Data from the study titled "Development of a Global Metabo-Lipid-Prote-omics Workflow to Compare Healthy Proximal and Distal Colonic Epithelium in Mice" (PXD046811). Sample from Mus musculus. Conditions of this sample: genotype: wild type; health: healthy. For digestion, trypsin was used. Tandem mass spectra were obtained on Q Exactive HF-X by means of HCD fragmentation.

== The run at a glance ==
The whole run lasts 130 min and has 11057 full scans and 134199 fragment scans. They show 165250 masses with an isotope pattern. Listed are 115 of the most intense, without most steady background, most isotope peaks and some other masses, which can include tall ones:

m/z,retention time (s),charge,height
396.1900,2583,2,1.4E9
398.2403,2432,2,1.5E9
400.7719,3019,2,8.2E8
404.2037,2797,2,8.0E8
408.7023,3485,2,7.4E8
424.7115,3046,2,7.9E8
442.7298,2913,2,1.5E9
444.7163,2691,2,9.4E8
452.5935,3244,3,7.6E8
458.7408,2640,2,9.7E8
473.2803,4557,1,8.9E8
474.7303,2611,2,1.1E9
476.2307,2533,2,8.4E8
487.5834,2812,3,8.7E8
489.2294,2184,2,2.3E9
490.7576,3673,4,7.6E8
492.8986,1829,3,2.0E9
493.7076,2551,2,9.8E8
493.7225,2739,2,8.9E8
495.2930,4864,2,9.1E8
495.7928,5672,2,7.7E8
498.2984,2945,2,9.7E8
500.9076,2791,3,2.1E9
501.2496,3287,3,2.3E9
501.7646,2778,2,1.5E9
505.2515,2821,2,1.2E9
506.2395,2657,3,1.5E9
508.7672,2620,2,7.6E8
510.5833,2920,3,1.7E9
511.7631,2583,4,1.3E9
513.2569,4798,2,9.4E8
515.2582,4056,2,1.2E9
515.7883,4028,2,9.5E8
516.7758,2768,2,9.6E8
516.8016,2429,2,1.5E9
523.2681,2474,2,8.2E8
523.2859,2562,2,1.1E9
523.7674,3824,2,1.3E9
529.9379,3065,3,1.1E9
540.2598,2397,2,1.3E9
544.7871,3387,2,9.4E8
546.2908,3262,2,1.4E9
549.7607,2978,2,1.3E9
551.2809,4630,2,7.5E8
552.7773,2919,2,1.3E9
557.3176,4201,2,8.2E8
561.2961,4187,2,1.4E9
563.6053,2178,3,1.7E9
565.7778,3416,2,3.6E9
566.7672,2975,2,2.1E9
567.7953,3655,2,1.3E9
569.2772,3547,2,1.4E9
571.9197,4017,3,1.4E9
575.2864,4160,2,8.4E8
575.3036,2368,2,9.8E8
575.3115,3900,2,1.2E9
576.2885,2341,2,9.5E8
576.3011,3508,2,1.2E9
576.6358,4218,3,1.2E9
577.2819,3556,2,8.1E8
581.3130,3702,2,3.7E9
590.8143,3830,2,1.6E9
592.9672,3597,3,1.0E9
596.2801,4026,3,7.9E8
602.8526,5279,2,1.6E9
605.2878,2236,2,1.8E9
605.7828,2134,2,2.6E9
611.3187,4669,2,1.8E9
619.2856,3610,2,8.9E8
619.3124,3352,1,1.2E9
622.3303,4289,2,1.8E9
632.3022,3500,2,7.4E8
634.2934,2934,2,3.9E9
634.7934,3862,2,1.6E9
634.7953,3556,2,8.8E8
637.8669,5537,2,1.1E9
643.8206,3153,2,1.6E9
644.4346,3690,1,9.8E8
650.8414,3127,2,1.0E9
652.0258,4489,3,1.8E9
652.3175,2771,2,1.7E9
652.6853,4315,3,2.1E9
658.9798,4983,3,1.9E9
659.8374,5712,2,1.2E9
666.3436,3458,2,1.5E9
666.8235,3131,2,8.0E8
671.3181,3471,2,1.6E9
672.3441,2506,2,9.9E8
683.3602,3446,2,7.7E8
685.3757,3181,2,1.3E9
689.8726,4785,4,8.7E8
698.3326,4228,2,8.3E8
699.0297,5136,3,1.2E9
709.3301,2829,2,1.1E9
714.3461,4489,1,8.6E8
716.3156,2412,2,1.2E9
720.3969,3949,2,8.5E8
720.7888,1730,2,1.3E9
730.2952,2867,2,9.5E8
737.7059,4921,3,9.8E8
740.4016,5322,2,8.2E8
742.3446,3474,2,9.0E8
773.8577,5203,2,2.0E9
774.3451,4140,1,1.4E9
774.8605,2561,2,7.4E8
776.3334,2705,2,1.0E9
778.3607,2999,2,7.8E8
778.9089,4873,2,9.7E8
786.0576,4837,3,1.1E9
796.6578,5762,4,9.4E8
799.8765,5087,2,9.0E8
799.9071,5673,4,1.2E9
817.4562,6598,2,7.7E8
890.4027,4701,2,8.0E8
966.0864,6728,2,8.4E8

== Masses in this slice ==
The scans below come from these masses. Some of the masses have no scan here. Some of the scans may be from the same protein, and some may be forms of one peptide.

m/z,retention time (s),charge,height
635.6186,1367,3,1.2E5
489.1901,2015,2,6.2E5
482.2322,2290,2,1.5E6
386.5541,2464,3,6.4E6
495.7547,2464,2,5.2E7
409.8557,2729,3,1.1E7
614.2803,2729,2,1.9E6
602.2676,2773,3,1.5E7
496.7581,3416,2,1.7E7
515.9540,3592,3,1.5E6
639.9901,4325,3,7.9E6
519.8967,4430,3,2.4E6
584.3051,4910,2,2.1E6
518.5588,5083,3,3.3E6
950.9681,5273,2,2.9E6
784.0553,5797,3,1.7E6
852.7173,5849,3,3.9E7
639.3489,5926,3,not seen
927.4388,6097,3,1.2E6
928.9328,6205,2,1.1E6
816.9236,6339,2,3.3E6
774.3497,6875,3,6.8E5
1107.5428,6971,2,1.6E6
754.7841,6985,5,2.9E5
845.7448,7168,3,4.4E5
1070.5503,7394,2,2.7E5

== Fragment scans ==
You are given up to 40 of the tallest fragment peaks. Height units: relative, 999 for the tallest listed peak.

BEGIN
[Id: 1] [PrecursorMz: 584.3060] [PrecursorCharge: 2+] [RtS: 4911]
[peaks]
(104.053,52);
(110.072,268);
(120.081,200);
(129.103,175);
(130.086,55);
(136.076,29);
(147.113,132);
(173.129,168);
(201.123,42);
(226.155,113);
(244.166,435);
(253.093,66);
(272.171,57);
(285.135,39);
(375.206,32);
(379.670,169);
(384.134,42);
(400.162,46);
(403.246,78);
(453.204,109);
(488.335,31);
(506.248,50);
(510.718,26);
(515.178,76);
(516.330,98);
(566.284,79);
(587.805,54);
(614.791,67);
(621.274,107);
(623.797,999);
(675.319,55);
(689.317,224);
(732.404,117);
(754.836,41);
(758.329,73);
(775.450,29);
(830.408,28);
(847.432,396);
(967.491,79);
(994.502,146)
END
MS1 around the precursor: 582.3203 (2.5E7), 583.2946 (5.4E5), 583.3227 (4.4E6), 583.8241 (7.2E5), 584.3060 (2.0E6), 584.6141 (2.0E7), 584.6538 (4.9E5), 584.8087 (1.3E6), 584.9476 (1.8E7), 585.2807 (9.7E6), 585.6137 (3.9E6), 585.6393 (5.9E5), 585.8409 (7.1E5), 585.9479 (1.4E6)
Fragment assignments: 147.113 y1, 967.491 y8, 201.123 b2, 129.103 y1-H2O, 130.086 y1-NH3, 173.129 a2, 120.081 immonium F
Best candidate: TVDFNSPIFK
Match confidence: 0.60
Close rivals: something else, probability 0.40
Protein: Mucin-4 (Muc4, Q8JZM8), if the peptide is right
Probable co-eluting peptide: RVFITDDFHDMMPK (3+), giving 244.166 y2, 375.206 y3, 403.246 b3, 506.248 y4, 516.330 b4, 621.274 y5, 732.404 b6, 758.329 y6, 847.432 b7, 994.502 b8

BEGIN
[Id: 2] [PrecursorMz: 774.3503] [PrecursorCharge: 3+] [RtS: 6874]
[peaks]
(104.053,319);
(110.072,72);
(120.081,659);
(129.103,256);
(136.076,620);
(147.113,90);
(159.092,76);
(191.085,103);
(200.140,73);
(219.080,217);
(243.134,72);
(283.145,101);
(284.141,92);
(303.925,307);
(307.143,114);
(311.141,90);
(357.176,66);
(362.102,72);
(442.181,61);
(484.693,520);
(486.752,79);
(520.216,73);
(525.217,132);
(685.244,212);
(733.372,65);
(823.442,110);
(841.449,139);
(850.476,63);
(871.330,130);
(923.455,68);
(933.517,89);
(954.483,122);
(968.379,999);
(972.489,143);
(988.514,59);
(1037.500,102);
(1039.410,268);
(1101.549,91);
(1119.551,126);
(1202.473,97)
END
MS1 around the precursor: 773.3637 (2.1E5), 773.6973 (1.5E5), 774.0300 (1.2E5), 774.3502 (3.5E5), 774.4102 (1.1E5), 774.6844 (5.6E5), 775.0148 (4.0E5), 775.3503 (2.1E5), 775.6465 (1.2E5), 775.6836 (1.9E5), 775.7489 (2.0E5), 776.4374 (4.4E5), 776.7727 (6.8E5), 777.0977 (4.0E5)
Fragment assignments: 147.113 y1, 307.143 y2, 525.217 y4, 685.244 y5, 871.330 y6, 968.379 y7, 484.693 y7²⁺, 1039.410 y8, 520.216 y8²⁺, 1202.473 y9, 841.449 b7, 972.489 b8, 486.752 b8²⁺, 1119.551 b9, 129.103 y1-H2O, 823.442 b7-H2O, 954.483 b8-H2O, 1101.549 b9-H2O, 191.085 SM-CO internal, 219.080 SM internal, 283.145 FY-CO internal, 284.141 PW internal, 311.141 FY internal, 442.181 MFY internal, 104.053 immonium M, 120.081 immonium F, 136.076 immonium Y, 159.092 immonium W
Best candidate: EEKPLLMMFYAPWC[Carbamidomethyl]SMC[Carbamidomethyl]K
Match confidence: 0.99
Protein: Protein disulfide-isomerase A5 (Pdia5, Q921X9)

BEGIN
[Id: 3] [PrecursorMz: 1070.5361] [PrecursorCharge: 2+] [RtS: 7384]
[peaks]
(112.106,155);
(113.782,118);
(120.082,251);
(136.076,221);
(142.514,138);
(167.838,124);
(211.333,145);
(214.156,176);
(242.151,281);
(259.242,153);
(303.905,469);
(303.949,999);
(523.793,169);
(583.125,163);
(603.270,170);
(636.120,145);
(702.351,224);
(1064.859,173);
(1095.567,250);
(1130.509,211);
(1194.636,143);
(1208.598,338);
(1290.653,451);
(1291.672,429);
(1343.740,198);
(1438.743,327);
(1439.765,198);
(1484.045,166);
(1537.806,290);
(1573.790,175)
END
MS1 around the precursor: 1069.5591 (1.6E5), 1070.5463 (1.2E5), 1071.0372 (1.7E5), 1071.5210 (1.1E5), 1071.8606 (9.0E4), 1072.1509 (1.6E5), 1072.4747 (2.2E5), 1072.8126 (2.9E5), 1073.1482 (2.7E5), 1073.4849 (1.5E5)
Fragment assignments: 1438.743 y12, 1537.806 y13, 603.270 b5, 702.351 b6, 1439.765 b13, 120.082 immonium F
Best candidate: TN[Deamidated]LSWVLQPKTVAC[Carbamidomethyl]FC[Carbamidomethyl]SK
Match confidence: 0.30
Close rivals: something else, probability 0.70
Protein: Mucin-4 (Muc4, Q8JZM8), if the peptide is right

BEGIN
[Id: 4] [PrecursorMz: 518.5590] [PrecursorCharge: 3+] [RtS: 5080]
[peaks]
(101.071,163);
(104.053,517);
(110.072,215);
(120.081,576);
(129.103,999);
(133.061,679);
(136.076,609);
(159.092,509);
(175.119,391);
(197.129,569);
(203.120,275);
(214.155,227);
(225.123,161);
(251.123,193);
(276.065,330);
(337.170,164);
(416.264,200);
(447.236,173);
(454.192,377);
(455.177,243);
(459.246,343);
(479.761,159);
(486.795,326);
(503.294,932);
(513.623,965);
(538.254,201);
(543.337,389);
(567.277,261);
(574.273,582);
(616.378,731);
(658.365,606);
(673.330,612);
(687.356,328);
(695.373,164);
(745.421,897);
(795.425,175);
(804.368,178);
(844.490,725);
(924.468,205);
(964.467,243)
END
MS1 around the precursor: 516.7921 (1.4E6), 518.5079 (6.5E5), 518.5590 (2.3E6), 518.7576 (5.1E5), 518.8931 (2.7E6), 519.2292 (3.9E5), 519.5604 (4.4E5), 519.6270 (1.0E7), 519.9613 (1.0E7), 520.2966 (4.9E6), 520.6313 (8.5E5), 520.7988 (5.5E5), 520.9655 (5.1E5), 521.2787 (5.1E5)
Fragment assignments: 175.119 y1, 459.246 y3, 574.273 y4, 687.356 y5, 964.467 y7, 276.065 b2, 538.254 y8-NH3²⁺, 101.071 immonium Q, 110.072 immonium H, 120.081 immonium F, 136.076 immonium Y, 159.092 immonium W
Best candidate: N[Deamidated]C[Carbamidomethyl]WQNYLDFHR
Match confidence: 0.98
Protein: Cytochrome c oxidase subunit 6B1 (Cox6b1, P56391)

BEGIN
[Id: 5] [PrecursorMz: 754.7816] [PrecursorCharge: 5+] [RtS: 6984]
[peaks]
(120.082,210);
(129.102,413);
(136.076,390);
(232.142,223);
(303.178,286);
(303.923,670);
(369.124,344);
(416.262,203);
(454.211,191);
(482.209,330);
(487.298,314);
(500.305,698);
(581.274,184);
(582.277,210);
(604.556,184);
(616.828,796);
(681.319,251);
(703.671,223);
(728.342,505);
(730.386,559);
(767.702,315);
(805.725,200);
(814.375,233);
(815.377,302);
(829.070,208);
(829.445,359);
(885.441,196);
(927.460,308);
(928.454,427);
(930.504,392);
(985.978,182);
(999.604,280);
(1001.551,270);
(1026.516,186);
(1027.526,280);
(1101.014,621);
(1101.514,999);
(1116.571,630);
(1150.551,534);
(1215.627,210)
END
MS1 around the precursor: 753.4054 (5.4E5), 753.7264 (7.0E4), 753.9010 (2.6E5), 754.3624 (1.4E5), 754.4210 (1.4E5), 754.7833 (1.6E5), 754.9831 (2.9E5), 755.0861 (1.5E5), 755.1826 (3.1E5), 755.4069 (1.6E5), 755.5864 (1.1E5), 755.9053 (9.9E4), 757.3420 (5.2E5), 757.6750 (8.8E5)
Fragment assignments: 232.142 y2, 303.178 y3, 416.262 y4, 487.298 y5, 730.386 y7, 829.445 y8, 930.504 y9, 1001.551 y10, 1116.571 y11, 1215.627 y12, 885.441 b16²⁺, 1101.014 b21²⁺, 1150.551 b22²⁺, 120.082 immonium F, 1101.514 b21²⁺ iso1
Best candidate: KMKPEFESAAEVLHGDAESSGVLAAVDATVNEALAGR
Match confidence: 0.90
Protein: Protein disulfide-isomerase A5 (Pdia5, Q921X9)

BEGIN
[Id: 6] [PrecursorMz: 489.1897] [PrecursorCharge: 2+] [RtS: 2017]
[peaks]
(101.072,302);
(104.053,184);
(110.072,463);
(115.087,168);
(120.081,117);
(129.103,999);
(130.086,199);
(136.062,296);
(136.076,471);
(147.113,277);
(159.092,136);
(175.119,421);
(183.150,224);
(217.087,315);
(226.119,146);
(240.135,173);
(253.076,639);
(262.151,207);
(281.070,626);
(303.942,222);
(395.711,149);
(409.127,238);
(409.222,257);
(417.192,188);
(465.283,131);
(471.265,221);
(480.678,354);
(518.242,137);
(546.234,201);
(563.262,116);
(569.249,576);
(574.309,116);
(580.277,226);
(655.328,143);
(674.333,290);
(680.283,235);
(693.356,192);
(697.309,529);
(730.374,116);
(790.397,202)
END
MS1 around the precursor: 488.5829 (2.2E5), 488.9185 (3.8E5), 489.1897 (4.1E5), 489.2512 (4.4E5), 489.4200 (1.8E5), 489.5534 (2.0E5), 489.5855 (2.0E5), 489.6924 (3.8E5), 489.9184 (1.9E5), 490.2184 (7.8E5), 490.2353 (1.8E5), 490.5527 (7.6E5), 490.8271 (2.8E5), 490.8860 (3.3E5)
Fragment assignments: 175.119 y1, 262.151 y2, 409.222 y3, 569.249 y4, 697.309 y5, 281.070 b2, 409.127 b3, 680.283 y5-NH3, 253.076 a2, 480.678 precursor-NH3²⁺, 101.072 immonium Q, 110.072 immonium H, 120.081 immonium F
Best candidate: C[Pyro-carbamidomethyl]HQC[Carbamidomethyl]FSR
Match confidence: 0.75
Close rivals: something else, probability 0.25
Protein: Zinc finger protein 740 (Znf740, Q6NZQ6), if the peptide is right

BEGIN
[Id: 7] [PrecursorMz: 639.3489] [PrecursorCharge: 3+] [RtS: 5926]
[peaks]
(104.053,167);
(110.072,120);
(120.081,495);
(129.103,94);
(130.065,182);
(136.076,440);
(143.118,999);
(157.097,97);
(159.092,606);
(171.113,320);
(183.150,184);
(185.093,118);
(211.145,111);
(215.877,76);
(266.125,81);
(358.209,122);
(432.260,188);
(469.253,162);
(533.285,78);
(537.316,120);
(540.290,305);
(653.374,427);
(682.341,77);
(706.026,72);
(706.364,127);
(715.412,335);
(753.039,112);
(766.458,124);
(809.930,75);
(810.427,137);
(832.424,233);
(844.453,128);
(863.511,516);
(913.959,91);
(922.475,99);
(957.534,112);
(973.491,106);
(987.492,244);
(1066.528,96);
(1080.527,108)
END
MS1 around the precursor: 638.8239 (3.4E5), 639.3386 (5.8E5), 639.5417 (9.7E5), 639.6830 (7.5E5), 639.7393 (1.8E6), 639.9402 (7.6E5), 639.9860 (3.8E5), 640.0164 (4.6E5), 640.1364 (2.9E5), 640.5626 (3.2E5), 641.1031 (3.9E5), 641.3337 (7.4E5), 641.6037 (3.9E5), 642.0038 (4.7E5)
Fragment assignments: 715.412 y6, 358.209 y6²⁺, 844.453 y7, 957.534 y8, 809.930 y13²⁺, 185.093 b2, 157.097 a2, 120.081 immonium F, 159.092 immonium W, 810.427 y13²⁺ iso1
Best candidate: SPITVQWFLEPSDKIR
Match confidence: 0.90
Protein: Mucin-4 (Muc4, Q8JZM8)
Probable co-eluting peptide: AVMEALREEGFPIRPHYFWPLLAGHQK (5+), giving 171.113 b2, 469.253 y4, 540.290 y5, 653.374 y6, 766.458 y7, 863.511 y8

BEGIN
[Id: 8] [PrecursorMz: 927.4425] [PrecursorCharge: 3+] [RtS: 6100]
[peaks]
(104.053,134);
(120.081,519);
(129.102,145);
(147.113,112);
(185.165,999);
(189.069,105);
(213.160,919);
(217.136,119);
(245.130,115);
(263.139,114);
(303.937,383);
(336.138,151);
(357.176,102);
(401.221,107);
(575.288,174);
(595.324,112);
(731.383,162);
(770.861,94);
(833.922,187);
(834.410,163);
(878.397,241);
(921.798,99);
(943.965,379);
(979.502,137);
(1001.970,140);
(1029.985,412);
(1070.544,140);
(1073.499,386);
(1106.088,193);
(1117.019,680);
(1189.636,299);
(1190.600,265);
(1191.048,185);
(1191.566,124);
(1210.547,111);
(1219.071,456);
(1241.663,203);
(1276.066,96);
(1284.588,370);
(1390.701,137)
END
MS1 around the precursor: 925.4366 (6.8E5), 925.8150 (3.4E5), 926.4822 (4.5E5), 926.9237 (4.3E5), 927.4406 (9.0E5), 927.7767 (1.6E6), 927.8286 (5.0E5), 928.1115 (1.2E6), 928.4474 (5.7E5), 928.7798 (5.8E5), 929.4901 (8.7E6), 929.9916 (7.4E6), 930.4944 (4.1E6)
Fragment assignments: 147.113 y1, 575.288 y5, 731.383 y6, 979.502 y8, 1189.636 y10, 595.324 y10²⁺, 1390.701 y12, 833.922 y14²⁺, 943.965 y16²⁺, 1029.985 y18²⁺, 1073.499 y19²⁺, 1117.019 y20²⁺, 1219.071 y22²⁺, 1284.588 y23²⁺, 213.160 b2, 401.221 b4, 129.102 y1-H2O, 1210.547 y22-NH3²⁺, 1276.066 y23-NH3²⁺, 185.165 a2, 189.069 MG internal, 217.136 LM-CO internal, 245.130 LM internal, 336.138 MGF internal, 104.053 immonium M, 120.081 immonium F
Best candidate: VLMGFSSGDGYFENSPLTFRPAMEK
Match confidence: 0.99
Protein: Mucin-4 (Muc4, Q8JZM8)

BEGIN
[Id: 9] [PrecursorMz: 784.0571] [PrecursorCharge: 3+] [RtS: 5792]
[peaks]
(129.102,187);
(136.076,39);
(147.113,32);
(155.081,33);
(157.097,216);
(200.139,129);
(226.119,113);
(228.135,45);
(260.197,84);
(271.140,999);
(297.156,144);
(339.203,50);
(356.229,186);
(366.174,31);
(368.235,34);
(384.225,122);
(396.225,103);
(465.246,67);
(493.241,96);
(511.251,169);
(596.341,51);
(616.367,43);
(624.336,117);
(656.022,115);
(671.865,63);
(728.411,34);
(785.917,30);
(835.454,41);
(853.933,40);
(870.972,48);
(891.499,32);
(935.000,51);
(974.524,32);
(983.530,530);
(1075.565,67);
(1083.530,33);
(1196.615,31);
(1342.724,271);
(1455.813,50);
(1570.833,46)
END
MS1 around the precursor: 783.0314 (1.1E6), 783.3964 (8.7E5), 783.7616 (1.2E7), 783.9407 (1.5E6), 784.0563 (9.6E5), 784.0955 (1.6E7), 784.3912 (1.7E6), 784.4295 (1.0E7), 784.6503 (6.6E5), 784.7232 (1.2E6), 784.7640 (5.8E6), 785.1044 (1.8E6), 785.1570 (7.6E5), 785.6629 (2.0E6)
Fragment assignments: 147.113 y1, 129.102 y1-H2O, 136.076 immonium Y
Best candidate: GRWPGSSLYYEVEILSHDNK
Match confidence: 0.60
Close rivals: NITDSLSTYINANYIRGYSGK, probability 0.15; something else, probability 0.25
Protein: Delta(14)-sterol reductase LBR (Lbr, Q3U9G9), if the peptide is right

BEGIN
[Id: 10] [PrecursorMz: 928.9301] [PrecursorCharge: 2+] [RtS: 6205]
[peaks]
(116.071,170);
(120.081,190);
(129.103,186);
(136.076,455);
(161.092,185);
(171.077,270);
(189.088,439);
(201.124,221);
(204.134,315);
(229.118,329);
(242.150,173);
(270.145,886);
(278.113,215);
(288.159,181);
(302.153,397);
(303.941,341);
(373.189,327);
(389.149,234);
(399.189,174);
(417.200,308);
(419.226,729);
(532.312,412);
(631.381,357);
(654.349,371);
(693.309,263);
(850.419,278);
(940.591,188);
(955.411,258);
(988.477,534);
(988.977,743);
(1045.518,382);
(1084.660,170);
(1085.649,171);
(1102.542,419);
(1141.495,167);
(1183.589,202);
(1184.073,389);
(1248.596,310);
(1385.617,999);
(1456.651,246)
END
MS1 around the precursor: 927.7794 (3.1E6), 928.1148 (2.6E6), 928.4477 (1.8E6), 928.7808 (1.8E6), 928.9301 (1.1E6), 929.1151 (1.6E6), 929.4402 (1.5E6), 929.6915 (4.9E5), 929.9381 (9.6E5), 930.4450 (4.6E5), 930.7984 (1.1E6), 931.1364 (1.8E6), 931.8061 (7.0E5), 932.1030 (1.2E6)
Fragment assignments: 955.411 y9, 1141.495 y10, 1385.617 y12, 693.309 y12²⁺, 1456.651 y13, 302.153 b3, 120.081 immonium F
Best candidate: VAMVAPFWADADFSSSR
Match confidence: 0.90
Protein: Mucin-4 (Muc4, Q8JZM8)

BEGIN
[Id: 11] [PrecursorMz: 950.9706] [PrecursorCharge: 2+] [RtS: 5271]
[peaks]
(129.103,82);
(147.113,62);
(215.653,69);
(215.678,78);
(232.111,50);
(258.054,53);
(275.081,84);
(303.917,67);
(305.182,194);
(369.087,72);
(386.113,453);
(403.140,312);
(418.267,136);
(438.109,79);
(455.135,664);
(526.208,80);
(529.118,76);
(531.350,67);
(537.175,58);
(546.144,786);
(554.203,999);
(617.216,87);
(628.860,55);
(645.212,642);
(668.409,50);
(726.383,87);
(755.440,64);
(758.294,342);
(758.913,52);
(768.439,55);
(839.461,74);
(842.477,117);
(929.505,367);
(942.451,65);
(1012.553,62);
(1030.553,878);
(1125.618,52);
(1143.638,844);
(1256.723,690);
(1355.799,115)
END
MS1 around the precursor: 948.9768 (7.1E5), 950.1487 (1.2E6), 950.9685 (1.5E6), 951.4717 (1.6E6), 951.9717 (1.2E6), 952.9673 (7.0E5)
Fragment assignments: 147.113 y1, 305.182 y3, 418.267 y4, 531.350 y5, 668.409 y6, 755.440 y7, 842.477 y8, 929.505 y9, 1030.553 y10, 1143.638 y11, 1256.723 y12, 628.860 y12²⁺, 1355.799 y13, 275.081 b2, 386.113 b3, 546.144 b4, 645.212 b5, 758.294 b6, 129.103 y1-H2O, 1125.618 y11-H2O, 258.054 b2-NH3, 369.087 b3-NH3, 529.118 b4-NH3, 617.216 a5, 942.451 precursor-NH3²⁺
Best candidate: C[Carbamidomethyl]NQ[Ammonia-loss]C[Carbamidomethyl]VIITSSSHLLGTK
Match confidence: 0.55
Close rivals: C[Carbamidomethyl]N[Ammonia-loss]QC[Carbamidomethyl]VIITSSSHLLGTK, probability 0.20; something else, probability 0.25
Protein: Alpha-N-acetylgalactosaminide alpha-2,6-sialyltransferase 6 (St6galnac6, Q9JM95), if the peptide is right

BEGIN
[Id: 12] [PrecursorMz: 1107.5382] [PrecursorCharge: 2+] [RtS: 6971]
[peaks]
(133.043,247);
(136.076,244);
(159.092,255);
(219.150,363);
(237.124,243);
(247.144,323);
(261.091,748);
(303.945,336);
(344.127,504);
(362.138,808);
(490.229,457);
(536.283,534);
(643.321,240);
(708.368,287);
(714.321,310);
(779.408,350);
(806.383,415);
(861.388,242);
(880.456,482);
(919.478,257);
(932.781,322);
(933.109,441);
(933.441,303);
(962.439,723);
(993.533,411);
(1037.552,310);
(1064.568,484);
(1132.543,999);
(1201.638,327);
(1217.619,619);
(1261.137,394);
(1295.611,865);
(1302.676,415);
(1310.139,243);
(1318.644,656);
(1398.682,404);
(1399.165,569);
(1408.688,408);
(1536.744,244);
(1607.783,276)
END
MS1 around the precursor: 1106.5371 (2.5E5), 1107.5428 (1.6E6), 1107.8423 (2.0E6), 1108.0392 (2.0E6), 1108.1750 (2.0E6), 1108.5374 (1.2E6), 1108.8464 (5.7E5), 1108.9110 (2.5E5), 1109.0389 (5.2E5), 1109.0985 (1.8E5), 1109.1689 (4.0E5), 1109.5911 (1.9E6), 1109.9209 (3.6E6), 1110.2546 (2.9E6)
Fragment assignments: 490.229 y4, 714.321 y6, 861.388 y7, 962.439 y8, 1132.543 y10, 1295.611 y11, 1408.688 y12, 1536.744 y13, 1607.783 y14, 247.144 b2, 806.383 b7, 219.150 a2, 136.076 immonium Y, 159.092 immonium W
Best candidate: VFSSWAQLYGITFSHPSWT
Match confidence: 0.99
Protein: Alpha-N-acetylgalactosaminide alpha-2,6-sialyltransferase 6 (St6galnac6, Q9JM95)

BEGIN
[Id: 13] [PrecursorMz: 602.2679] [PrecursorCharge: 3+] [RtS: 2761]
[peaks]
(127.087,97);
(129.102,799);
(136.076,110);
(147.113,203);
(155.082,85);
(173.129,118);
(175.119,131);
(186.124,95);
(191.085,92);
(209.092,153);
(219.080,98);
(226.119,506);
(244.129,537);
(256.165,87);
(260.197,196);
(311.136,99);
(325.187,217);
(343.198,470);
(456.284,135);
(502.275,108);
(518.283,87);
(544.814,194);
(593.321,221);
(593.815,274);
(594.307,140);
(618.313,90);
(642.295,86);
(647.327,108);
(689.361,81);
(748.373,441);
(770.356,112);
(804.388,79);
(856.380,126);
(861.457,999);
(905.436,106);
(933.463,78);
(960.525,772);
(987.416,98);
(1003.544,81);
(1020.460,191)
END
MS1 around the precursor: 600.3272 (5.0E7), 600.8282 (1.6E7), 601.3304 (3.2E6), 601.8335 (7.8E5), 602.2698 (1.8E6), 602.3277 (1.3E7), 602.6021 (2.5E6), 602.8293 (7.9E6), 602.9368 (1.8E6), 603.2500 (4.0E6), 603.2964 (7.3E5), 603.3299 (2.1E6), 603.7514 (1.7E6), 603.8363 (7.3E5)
Fragment assignments: 175.119 y1, 642.295 y5, 770.356 y6, 155.082 b2, 127.087 a2, 136.076 immonium Y
Best candidate: GPDEC[Carbamidomethyl]VTYIQNEHSR
Match confidence: 0.90
Protein: Alpha-N-acetylgalactosaminide alpha-2,6-sialyltransferase 6 (St6galnac6, Q9JM95)

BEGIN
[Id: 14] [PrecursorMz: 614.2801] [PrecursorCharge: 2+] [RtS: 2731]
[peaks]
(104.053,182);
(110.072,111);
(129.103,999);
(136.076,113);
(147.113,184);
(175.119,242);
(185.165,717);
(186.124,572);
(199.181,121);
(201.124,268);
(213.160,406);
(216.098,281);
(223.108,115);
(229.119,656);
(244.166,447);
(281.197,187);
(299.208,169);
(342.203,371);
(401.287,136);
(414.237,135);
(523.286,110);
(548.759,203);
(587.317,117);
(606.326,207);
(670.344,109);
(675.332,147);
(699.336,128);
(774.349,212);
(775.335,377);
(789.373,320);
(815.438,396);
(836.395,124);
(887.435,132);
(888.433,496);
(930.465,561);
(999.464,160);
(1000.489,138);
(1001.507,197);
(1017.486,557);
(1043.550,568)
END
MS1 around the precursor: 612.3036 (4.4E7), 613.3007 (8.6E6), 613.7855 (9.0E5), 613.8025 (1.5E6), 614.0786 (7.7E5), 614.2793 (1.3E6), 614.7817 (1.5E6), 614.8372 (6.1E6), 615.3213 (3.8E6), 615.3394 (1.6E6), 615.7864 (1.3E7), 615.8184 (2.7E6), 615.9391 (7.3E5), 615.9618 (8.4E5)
Fragment assignments: 147.113 y1, 244.166 y2, 699.336 y5, 836.395 y6, 999.464 y7, 548.759 y8²⁺, 129.103 y1-H2O, 104.053 immonium M, 110.072 immonium H, 136.076 immonium Y
Best candidate: MPYHYYEPK
Match confidence: 0.90
Protein: Alpha-N-acetylgalactosaminide alpha-2,6-sialyltransferase 6 (St6galnac6, Q9JM95)
Probable co-eluting peptide: GKLDGNQDLIR (2+), giving 175.119 y1, 186.124 b2, 299.208 b3, 401.287 y3, 414.237 b4, 815.438 y7, 930.465 y8, 1043.550 y9

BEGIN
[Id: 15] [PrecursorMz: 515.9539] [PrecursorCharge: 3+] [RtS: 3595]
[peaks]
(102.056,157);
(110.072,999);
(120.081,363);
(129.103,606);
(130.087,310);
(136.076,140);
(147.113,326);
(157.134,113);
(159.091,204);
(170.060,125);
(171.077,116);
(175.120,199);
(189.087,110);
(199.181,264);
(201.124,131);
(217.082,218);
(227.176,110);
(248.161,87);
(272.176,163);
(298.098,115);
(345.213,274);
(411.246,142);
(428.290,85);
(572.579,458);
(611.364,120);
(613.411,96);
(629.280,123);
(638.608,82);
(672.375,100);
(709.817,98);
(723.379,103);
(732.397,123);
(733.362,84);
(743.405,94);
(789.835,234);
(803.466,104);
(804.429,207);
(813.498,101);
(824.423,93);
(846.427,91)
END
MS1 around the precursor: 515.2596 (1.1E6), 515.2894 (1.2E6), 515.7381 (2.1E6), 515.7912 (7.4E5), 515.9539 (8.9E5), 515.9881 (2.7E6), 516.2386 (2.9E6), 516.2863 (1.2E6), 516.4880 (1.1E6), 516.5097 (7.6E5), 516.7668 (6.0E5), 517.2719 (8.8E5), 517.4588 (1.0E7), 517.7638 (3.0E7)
Fragment assignments: 147.113 y1, 723.379 y7, 824.423 y8, 129.103 y1-H2O, 130.087 y1-NH3, 110.072 immonium H, 120.081 immonium F
Best candidate: KVIPHFTATADAFK
Match confidence: 0.60
Close rivals: something else, probability 0.40
Protein: Protein disulfide-isomerase A5 (Pdia5, Q921X9), if the peptide is right

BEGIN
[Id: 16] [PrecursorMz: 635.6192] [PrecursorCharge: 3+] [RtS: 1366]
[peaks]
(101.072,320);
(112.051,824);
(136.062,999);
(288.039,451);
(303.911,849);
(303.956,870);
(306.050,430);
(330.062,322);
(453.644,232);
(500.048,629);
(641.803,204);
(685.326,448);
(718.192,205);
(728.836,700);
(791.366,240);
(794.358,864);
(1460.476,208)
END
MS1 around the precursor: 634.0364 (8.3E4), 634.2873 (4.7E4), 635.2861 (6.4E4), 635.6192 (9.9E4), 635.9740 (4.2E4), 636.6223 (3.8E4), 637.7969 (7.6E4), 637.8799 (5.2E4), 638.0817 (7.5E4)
Fragment assignments: 641.803 y12²⁺, 685.326 y13²⁺, 728.836 y14²⁺, 794.358 y15²⁺, 791.366 y7-NH3, 101.072 immonium Q
Best candidate: TSQMSSQASTSSTSSDRR at M+1
Match confidence: 0.60
Close rivals: something else, probability 0.40
Protein: Mucin-4 (Muc4, Q8JZM8), if the peptide is right

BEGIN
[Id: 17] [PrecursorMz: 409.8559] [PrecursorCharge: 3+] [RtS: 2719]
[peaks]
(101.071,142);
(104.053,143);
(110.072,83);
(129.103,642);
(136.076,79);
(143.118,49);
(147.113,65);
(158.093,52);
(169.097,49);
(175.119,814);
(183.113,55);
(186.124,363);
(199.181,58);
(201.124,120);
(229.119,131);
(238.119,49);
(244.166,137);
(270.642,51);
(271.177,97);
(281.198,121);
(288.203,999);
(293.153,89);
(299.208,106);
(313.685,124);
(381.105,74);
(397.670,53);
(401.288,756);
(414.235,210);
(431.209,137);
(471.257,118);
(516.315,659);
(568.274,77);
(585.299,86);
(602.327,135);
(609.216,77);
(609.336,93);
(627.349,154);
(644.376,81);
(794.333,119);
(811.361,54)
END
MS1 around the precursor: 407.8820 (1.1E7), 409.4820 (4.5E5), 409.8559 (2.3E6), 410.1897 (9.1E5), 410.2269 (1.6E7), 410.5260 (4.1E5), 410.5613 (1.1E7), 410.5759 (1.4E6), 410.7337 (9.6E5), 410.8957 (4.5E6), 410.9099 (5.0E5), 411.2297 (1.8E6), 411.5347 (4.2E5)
Fragment assignments: 147.113 y1, 244.166 y2, 129.103 y1-H2O, 104.053 immonium M, 110.072 immonium H, 136.076 immonium Y
Best candidate: MPYHYYEPK
Match confidence: 0.90
Protein: Alpha-N-acetylgalactosaminide alpha-2,6-sialyltransferase 6 (St6galnac6, Q9JM95)
Probable co-eluting peptide: GKLDGNQDLIR (3+), giving 175.119 y1, 186.124 b2, 288.203 y2, 299.208 b3, 401.288 y3, 414.235 b4, 471.257 b5, 516.315 y4, 585.299 b6, 644.376 y5

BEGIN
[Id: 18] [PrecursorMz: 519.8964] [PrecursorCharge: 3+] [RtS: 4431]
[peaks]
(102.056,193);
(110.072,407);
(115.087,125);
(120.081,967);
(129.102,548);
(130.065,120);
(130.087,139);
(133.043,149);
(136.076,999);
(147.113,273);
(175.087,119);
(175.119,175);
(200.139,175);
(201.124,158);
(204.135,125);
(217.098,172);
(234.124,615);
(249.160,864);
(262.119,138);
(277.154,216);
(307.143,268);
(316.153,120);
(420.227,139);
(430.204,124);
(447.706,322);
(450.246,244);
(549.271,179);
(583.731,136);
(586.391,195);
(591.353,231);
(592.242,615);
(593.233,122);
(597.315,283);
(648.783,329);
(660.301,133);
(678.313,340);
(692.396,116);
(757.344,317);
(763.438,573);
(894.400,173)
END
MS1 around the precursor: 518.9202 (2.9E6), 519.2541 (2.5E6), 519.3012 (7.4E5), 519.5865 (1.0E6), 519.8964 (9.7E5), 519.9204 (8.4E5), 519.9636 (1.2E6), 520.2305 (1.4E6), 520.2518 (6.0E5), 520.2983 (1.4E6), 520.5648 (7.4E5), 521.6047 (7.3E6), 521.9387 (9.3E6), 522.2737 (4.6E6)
Fragment assignments: 175.119 y1, 450.246 y4, 597.315 y5, 757.344 y6, 894.400 y7, 447.706 y7²⁺, 592.242 y9²⁺, 648.783 y10²⁺, 262.119 b2, 583.731 y9-NH3²⁺, 234.124 a2, 102.056 immonium E, 110.072 immonium H, 120.081 immonium F, 133.043 immonium C(cam)
Best candidate: NFIC[Carbamidomethyl]EHC[Carbamidomethyl]FGAFR
Match confidence: 0.99
Protein: Zinc finger protein 740 (Znf740, Q6NZQ6)

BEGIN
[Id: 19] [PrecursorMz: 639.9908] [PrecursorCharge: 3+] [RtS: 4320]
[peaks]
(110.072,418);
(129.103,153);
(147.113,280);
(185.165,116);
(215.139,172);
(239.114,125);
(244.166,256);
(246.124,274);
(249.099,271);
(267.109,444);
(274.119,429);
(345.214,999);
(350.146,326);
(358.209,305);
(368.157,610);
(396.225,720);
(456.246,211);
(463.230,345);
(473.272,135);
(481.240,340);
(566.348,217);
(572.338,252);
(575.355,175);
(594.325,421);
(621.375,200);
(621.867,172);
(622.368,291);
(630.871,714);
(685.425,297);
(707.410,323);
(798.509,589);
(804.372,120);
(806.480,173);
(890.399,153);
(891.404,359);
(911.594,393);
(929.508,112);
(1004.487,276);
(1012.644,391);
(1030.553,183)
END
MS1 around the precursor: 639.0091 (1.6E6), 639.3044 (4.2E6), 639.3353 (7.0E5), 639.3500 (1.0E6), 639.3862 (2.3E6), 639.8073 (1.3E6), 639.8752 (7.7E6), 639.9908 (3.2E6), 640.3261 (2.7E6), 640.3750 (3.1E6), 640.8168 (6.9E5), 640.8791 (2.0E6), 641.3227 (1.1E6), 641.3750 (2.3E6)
Fragment assignments: 147.113 y1, 929.508 y9, 1030.553 y10, 129.103 y1-H2O, 456.246 y9-H2O²⁺, 110.072 immonium H
Best candidate: C[Carbamidomethyl]NQC[Carbamidomethyl]VIITSSSHLLGTK
Match confidence: 0.60
Close rivals: ITFDAFPGEPDKELNPK, probability 0.05; something else, probability 0.35
Protein: Alpha-N-acetylgalactosaminide alpha-2,6-sialyltransferase 6 (St6galnac6, Q9JM95), if the peptide is right

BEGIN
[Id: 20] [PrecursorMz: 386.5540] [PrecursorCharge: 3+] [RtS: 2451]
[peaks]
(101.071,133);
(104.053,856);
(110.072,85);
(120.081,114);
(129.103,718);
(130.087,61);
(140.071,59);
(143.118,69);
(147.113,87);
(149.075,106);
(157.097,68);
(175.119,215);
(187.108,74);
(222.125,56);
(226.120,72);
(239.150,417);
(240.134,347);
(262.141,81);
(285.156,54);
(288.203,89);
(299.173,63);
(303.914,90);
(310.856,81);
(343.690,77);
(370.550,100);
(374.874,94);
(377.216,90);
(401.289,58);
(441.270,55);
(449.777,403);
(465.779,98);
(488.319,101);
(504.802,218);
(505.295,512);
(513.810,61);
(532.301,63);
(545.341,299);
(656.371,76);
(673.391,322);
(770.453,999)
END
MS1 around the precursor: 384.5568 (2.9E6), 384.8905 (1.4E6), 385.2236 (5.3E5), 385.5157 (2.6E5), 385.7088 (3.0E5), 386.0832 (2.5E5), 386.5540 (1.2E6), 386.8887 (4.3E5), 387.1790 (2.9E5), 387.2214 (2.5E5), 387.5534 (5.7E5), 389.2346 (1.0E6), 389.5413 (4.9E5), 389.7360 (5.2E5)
Fragment assignments: 175.119 y1, 288.203 y2, 401.289 y3, 488.319 y4, 545.341 y5, 770.453 y7, 449.777 y8²⁺, 513.810 y9²⁺, 656.371 y6-NH3, 377.216 y7-NH3²⁺, 504.802 y9-H2O²⁺, 505.295 y9-NH3²⁺, 226.120 PQ internal, 101.071 immonium Q, 104.053 immonium M
Best candidate: MQKPQGSLLR
Match confidence: 0.99
Protein: Alpha-N-acetylgalactosaminide alpha-2,6-sialyltransferase 6 (St6galnac6, Q9JM95)

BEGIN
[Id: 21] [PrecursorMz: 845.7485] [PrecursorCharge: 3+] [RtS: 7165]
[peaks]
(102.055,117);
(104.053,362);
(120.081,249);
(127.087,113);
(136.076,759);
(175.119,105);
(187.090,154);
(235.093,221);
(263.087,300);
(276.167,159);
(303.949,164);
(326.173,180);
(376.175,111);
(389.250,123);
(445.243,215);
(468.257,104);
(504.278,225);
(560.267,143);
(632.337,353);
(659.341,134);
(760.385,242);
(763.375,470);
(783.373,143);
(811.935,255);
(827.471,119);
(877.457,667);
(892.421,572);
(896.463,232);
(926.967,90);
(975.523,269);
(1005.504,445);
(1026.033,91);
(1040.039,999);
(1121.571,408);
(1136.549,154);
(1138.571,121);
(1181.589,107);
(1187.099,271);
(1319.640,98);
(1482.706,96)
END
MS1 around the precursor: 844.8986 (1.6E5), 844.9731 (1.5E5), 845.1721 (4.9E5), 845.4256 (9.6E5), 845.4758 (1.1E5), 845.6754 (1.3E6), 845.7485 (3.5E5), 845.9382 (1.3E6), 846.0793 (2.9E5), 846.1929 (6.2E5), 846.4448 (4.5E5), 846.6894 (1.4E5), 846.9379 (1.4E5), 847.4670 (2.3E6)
Fragment assignments: 1319.640 y11, 1482.706 y12, 1136.549 y19²⁺, 263.087 b2, 376.175 b3, 235.093 a2, 102.055 immonium E, 104.053 immonium M, 120.081 immonium F, 136.076 immonium Y
Best candidate: MMLFDTSILYC[Carbamidomethyl]YEASLAHQIK at M+1
Match confidence: 0.45
Close rivals: EFSSQLAGQVNVEMDAAPGVDLTR at M+1, probability 0.05; something else, probability 0.50
Protein: Exosome complex component RRP4 (Exosc2, Q8VBV3), if the peptide is right

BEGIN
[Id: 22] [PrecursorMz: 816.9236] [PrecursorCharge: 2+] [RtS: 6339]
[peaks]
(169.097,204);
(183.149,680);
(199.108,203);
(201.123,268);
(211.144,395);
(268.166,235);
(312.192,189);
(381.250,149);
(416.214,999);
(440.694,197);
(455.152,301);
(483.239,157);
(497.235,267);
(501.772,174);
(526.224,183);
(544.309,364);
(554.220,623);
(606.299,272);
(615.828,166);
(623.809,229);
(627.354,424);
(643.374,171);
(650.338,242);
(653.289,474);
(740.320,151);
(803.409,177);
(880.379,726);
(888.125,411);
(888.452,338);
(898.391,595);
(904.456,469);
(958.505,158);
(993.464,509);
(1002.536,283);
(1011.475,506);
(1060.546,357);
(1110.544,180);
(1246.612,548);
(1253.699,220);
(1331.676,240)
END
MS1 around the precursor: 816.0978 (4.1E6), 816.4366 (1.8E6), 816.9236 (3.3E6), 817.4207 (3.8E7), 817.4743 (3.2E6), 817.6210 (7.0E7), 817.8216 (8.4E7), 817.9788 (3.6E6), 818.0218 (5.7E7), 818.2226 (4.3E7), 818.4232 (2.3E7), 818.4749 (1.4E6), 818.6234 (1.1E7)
Fragment assignments: 958.505 y8, 199.108 b2
Best candidate: TPETVFIFWGPPNK
Match confidence: 0.60
Close rivals: something else, probability 0.40
Protein: Alpha-N-acetylgalactosaminide alpha-2,6-sialyltransferase 6 (St6galnac6, Q9JM95), if the peptide is right

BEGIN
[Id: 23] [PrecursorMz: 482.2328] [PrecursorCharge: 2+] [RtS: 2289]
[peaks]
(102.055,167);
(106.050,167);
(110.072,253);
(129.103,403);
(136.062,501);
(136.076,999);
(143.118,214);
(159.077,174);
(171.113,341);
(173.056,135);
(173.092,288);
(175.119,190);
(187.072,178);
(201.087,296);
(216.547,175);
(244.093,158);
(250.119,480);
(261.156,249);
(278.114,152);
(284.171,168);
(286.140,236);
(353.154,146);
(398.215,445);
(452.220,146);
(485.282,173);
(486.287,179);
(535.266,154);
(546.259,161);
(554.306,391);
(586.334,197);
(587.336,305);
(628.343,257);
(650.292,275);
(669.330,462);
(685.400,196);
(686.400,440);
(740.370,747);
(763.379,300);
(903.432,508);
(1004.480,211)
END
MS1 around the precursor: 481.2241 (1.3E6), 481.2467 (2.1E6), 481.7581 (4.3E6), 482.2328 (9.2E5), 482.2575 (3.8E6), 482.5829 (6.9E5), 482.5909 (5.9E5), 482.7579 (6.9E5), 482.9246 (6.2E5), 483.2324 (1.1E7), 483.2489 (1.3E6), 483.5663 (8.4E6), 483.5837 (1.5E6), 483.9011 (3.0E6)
Fragment assignments: 175.119 y1, 535.266 y4, 650.292 y5, 763.379 y6, 201.087 b2, 173.092 a2, 102.055 immonium E
Best candidate: AELDTVC[Carbamidomethyl]R
Match confidence: 0.90
Protein: H-2 class II histocompatibility antigen, A beta chain (H2-Ab1, P14483) (or a close relative)
Probable co-eluting peptide: LGDASTYADGVHNK (3+), giving 171.113 b2, 261.156 y2, 286.140 b3, 398.215 y3, 554.306 y5, 669.330 y6, 740.370 y7, 903.432 y8, 1004.480 y9

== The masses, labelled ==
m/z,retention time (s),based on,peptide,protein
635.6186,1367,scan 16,TSQMSSQASTSSTSSDRR at M+1 (uncertain),"Muc4, if the peptide is right"
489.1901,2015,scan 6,C[Pyro-carbamidomethyl]HQC[Carbamidomethyl]FSR (uncertain),"Znf740, if the peptide is right"
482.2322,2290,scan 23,AELDTVC[Carbamidomethyl]R,H2-Ab1 (or a close relative)
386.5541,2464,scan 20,MQKPQGSLLR,St6galnac6
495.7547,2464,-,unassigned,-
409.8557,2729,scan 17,MPYHYYEPK,St6galnac6
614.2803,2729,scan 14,MPYHYYEPK,St6galnac6
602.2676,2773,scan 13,GPDEC[Carbamidomethyl]VTYIQNEHSR,St6galnac6
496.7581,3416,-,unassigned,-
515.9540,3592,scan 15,KVIPHFTATADAFK (uncertain),"Pdia5, if the peptide is right"
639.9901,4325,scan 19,C[Carbamidomethyl]NQC[Carbamidomethyl]VIITSSSHLLGTK (uncertain),"St6galnac6, if the peptide is right"
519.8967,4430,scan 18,NFIC[Carbamidomethyl]EHC[Carbamidomethyl]FGAFR,Znf740
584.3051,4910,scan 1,TVDFNSPIFK (uncertain),"Muc4, if the peptide is right"
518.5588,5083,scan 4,N[Deamidated]C[Carbamidomethyl]WQNYLDFHR,Cox6b1
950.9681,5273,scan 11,C[Carbamidomethyl]NQ[Ammonia-loss]C[Carbamidomethyl]VIITSSSHLLGTK (uncertain),"St6galnac6, if the peptide is right"
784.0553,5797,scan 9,GRWPGSSLYYEVEILSHDNK (uncertain),"Lbr, if the peptide is right"
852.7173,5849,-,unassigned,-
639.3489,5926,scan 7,SPITVQWFLEPSDKIR,Muc4
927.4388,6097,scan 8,VLMGFSSGDGYFENSPLTFRPAMEK,Muc4
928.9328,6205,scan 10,VAMVAPFWADADFSSSR,Muc4
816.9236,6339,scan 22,TPETVFIFWGPPNK (uncertain),"St6galnac6, if the peptide is right"
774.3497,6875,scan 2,EEKPLLMMFYAPWC[Carbamidomethyl]SMC[Carbamidomethyl]K,Pdia5
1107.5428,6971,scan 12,VFSSWAQLYGITFSHPSWT,St6galnac6
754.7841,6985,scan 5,KMKPEFESAAEVLHGDAESSGVLAAVDATVNEALAGR,Pdia5
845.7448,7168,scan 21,MMLFDTSILYC[Carbamidomethyl]YEASLAHQIK at M+1 (only a guess),"Exosc2, if the peptide is right"
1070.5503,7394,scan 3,TN[Deamidated]LSWVLQPKTVAC[Carbamidomethyl]FC[Carbamidomethyl]SK (only a guess),"Muc4, if the peptide is right"

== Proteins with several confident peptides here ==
- Scans 2 and 5: 2 peptides of Protein disulfide-isomerase A5 (Pdia5, Q921X9). These scans cover residues 167-184 and 308-344 of its 517 residues. Scan 15 may belong here too.
- Scans 7, 8 and 10: 3 peptides of Mucin-4 (Muc4, Q8JZM8). These scans cover residues 2453-2469, 2565-2589 and 2807-2822 of its 3470 residues. Scans 1, 3 and 16 may belong here too.
- Scans 12, 13, 14, 17 and 20: 4 peptides of Alpha-N-acetylgalactosaminide alpha-2,6-sialyltransferase 6 (St6galnac6, Q9JM95). These scans cover residues 189-198, 279-302 and 315-333 of its 333 residues. Scans 11, 19 and 22 may belong here too.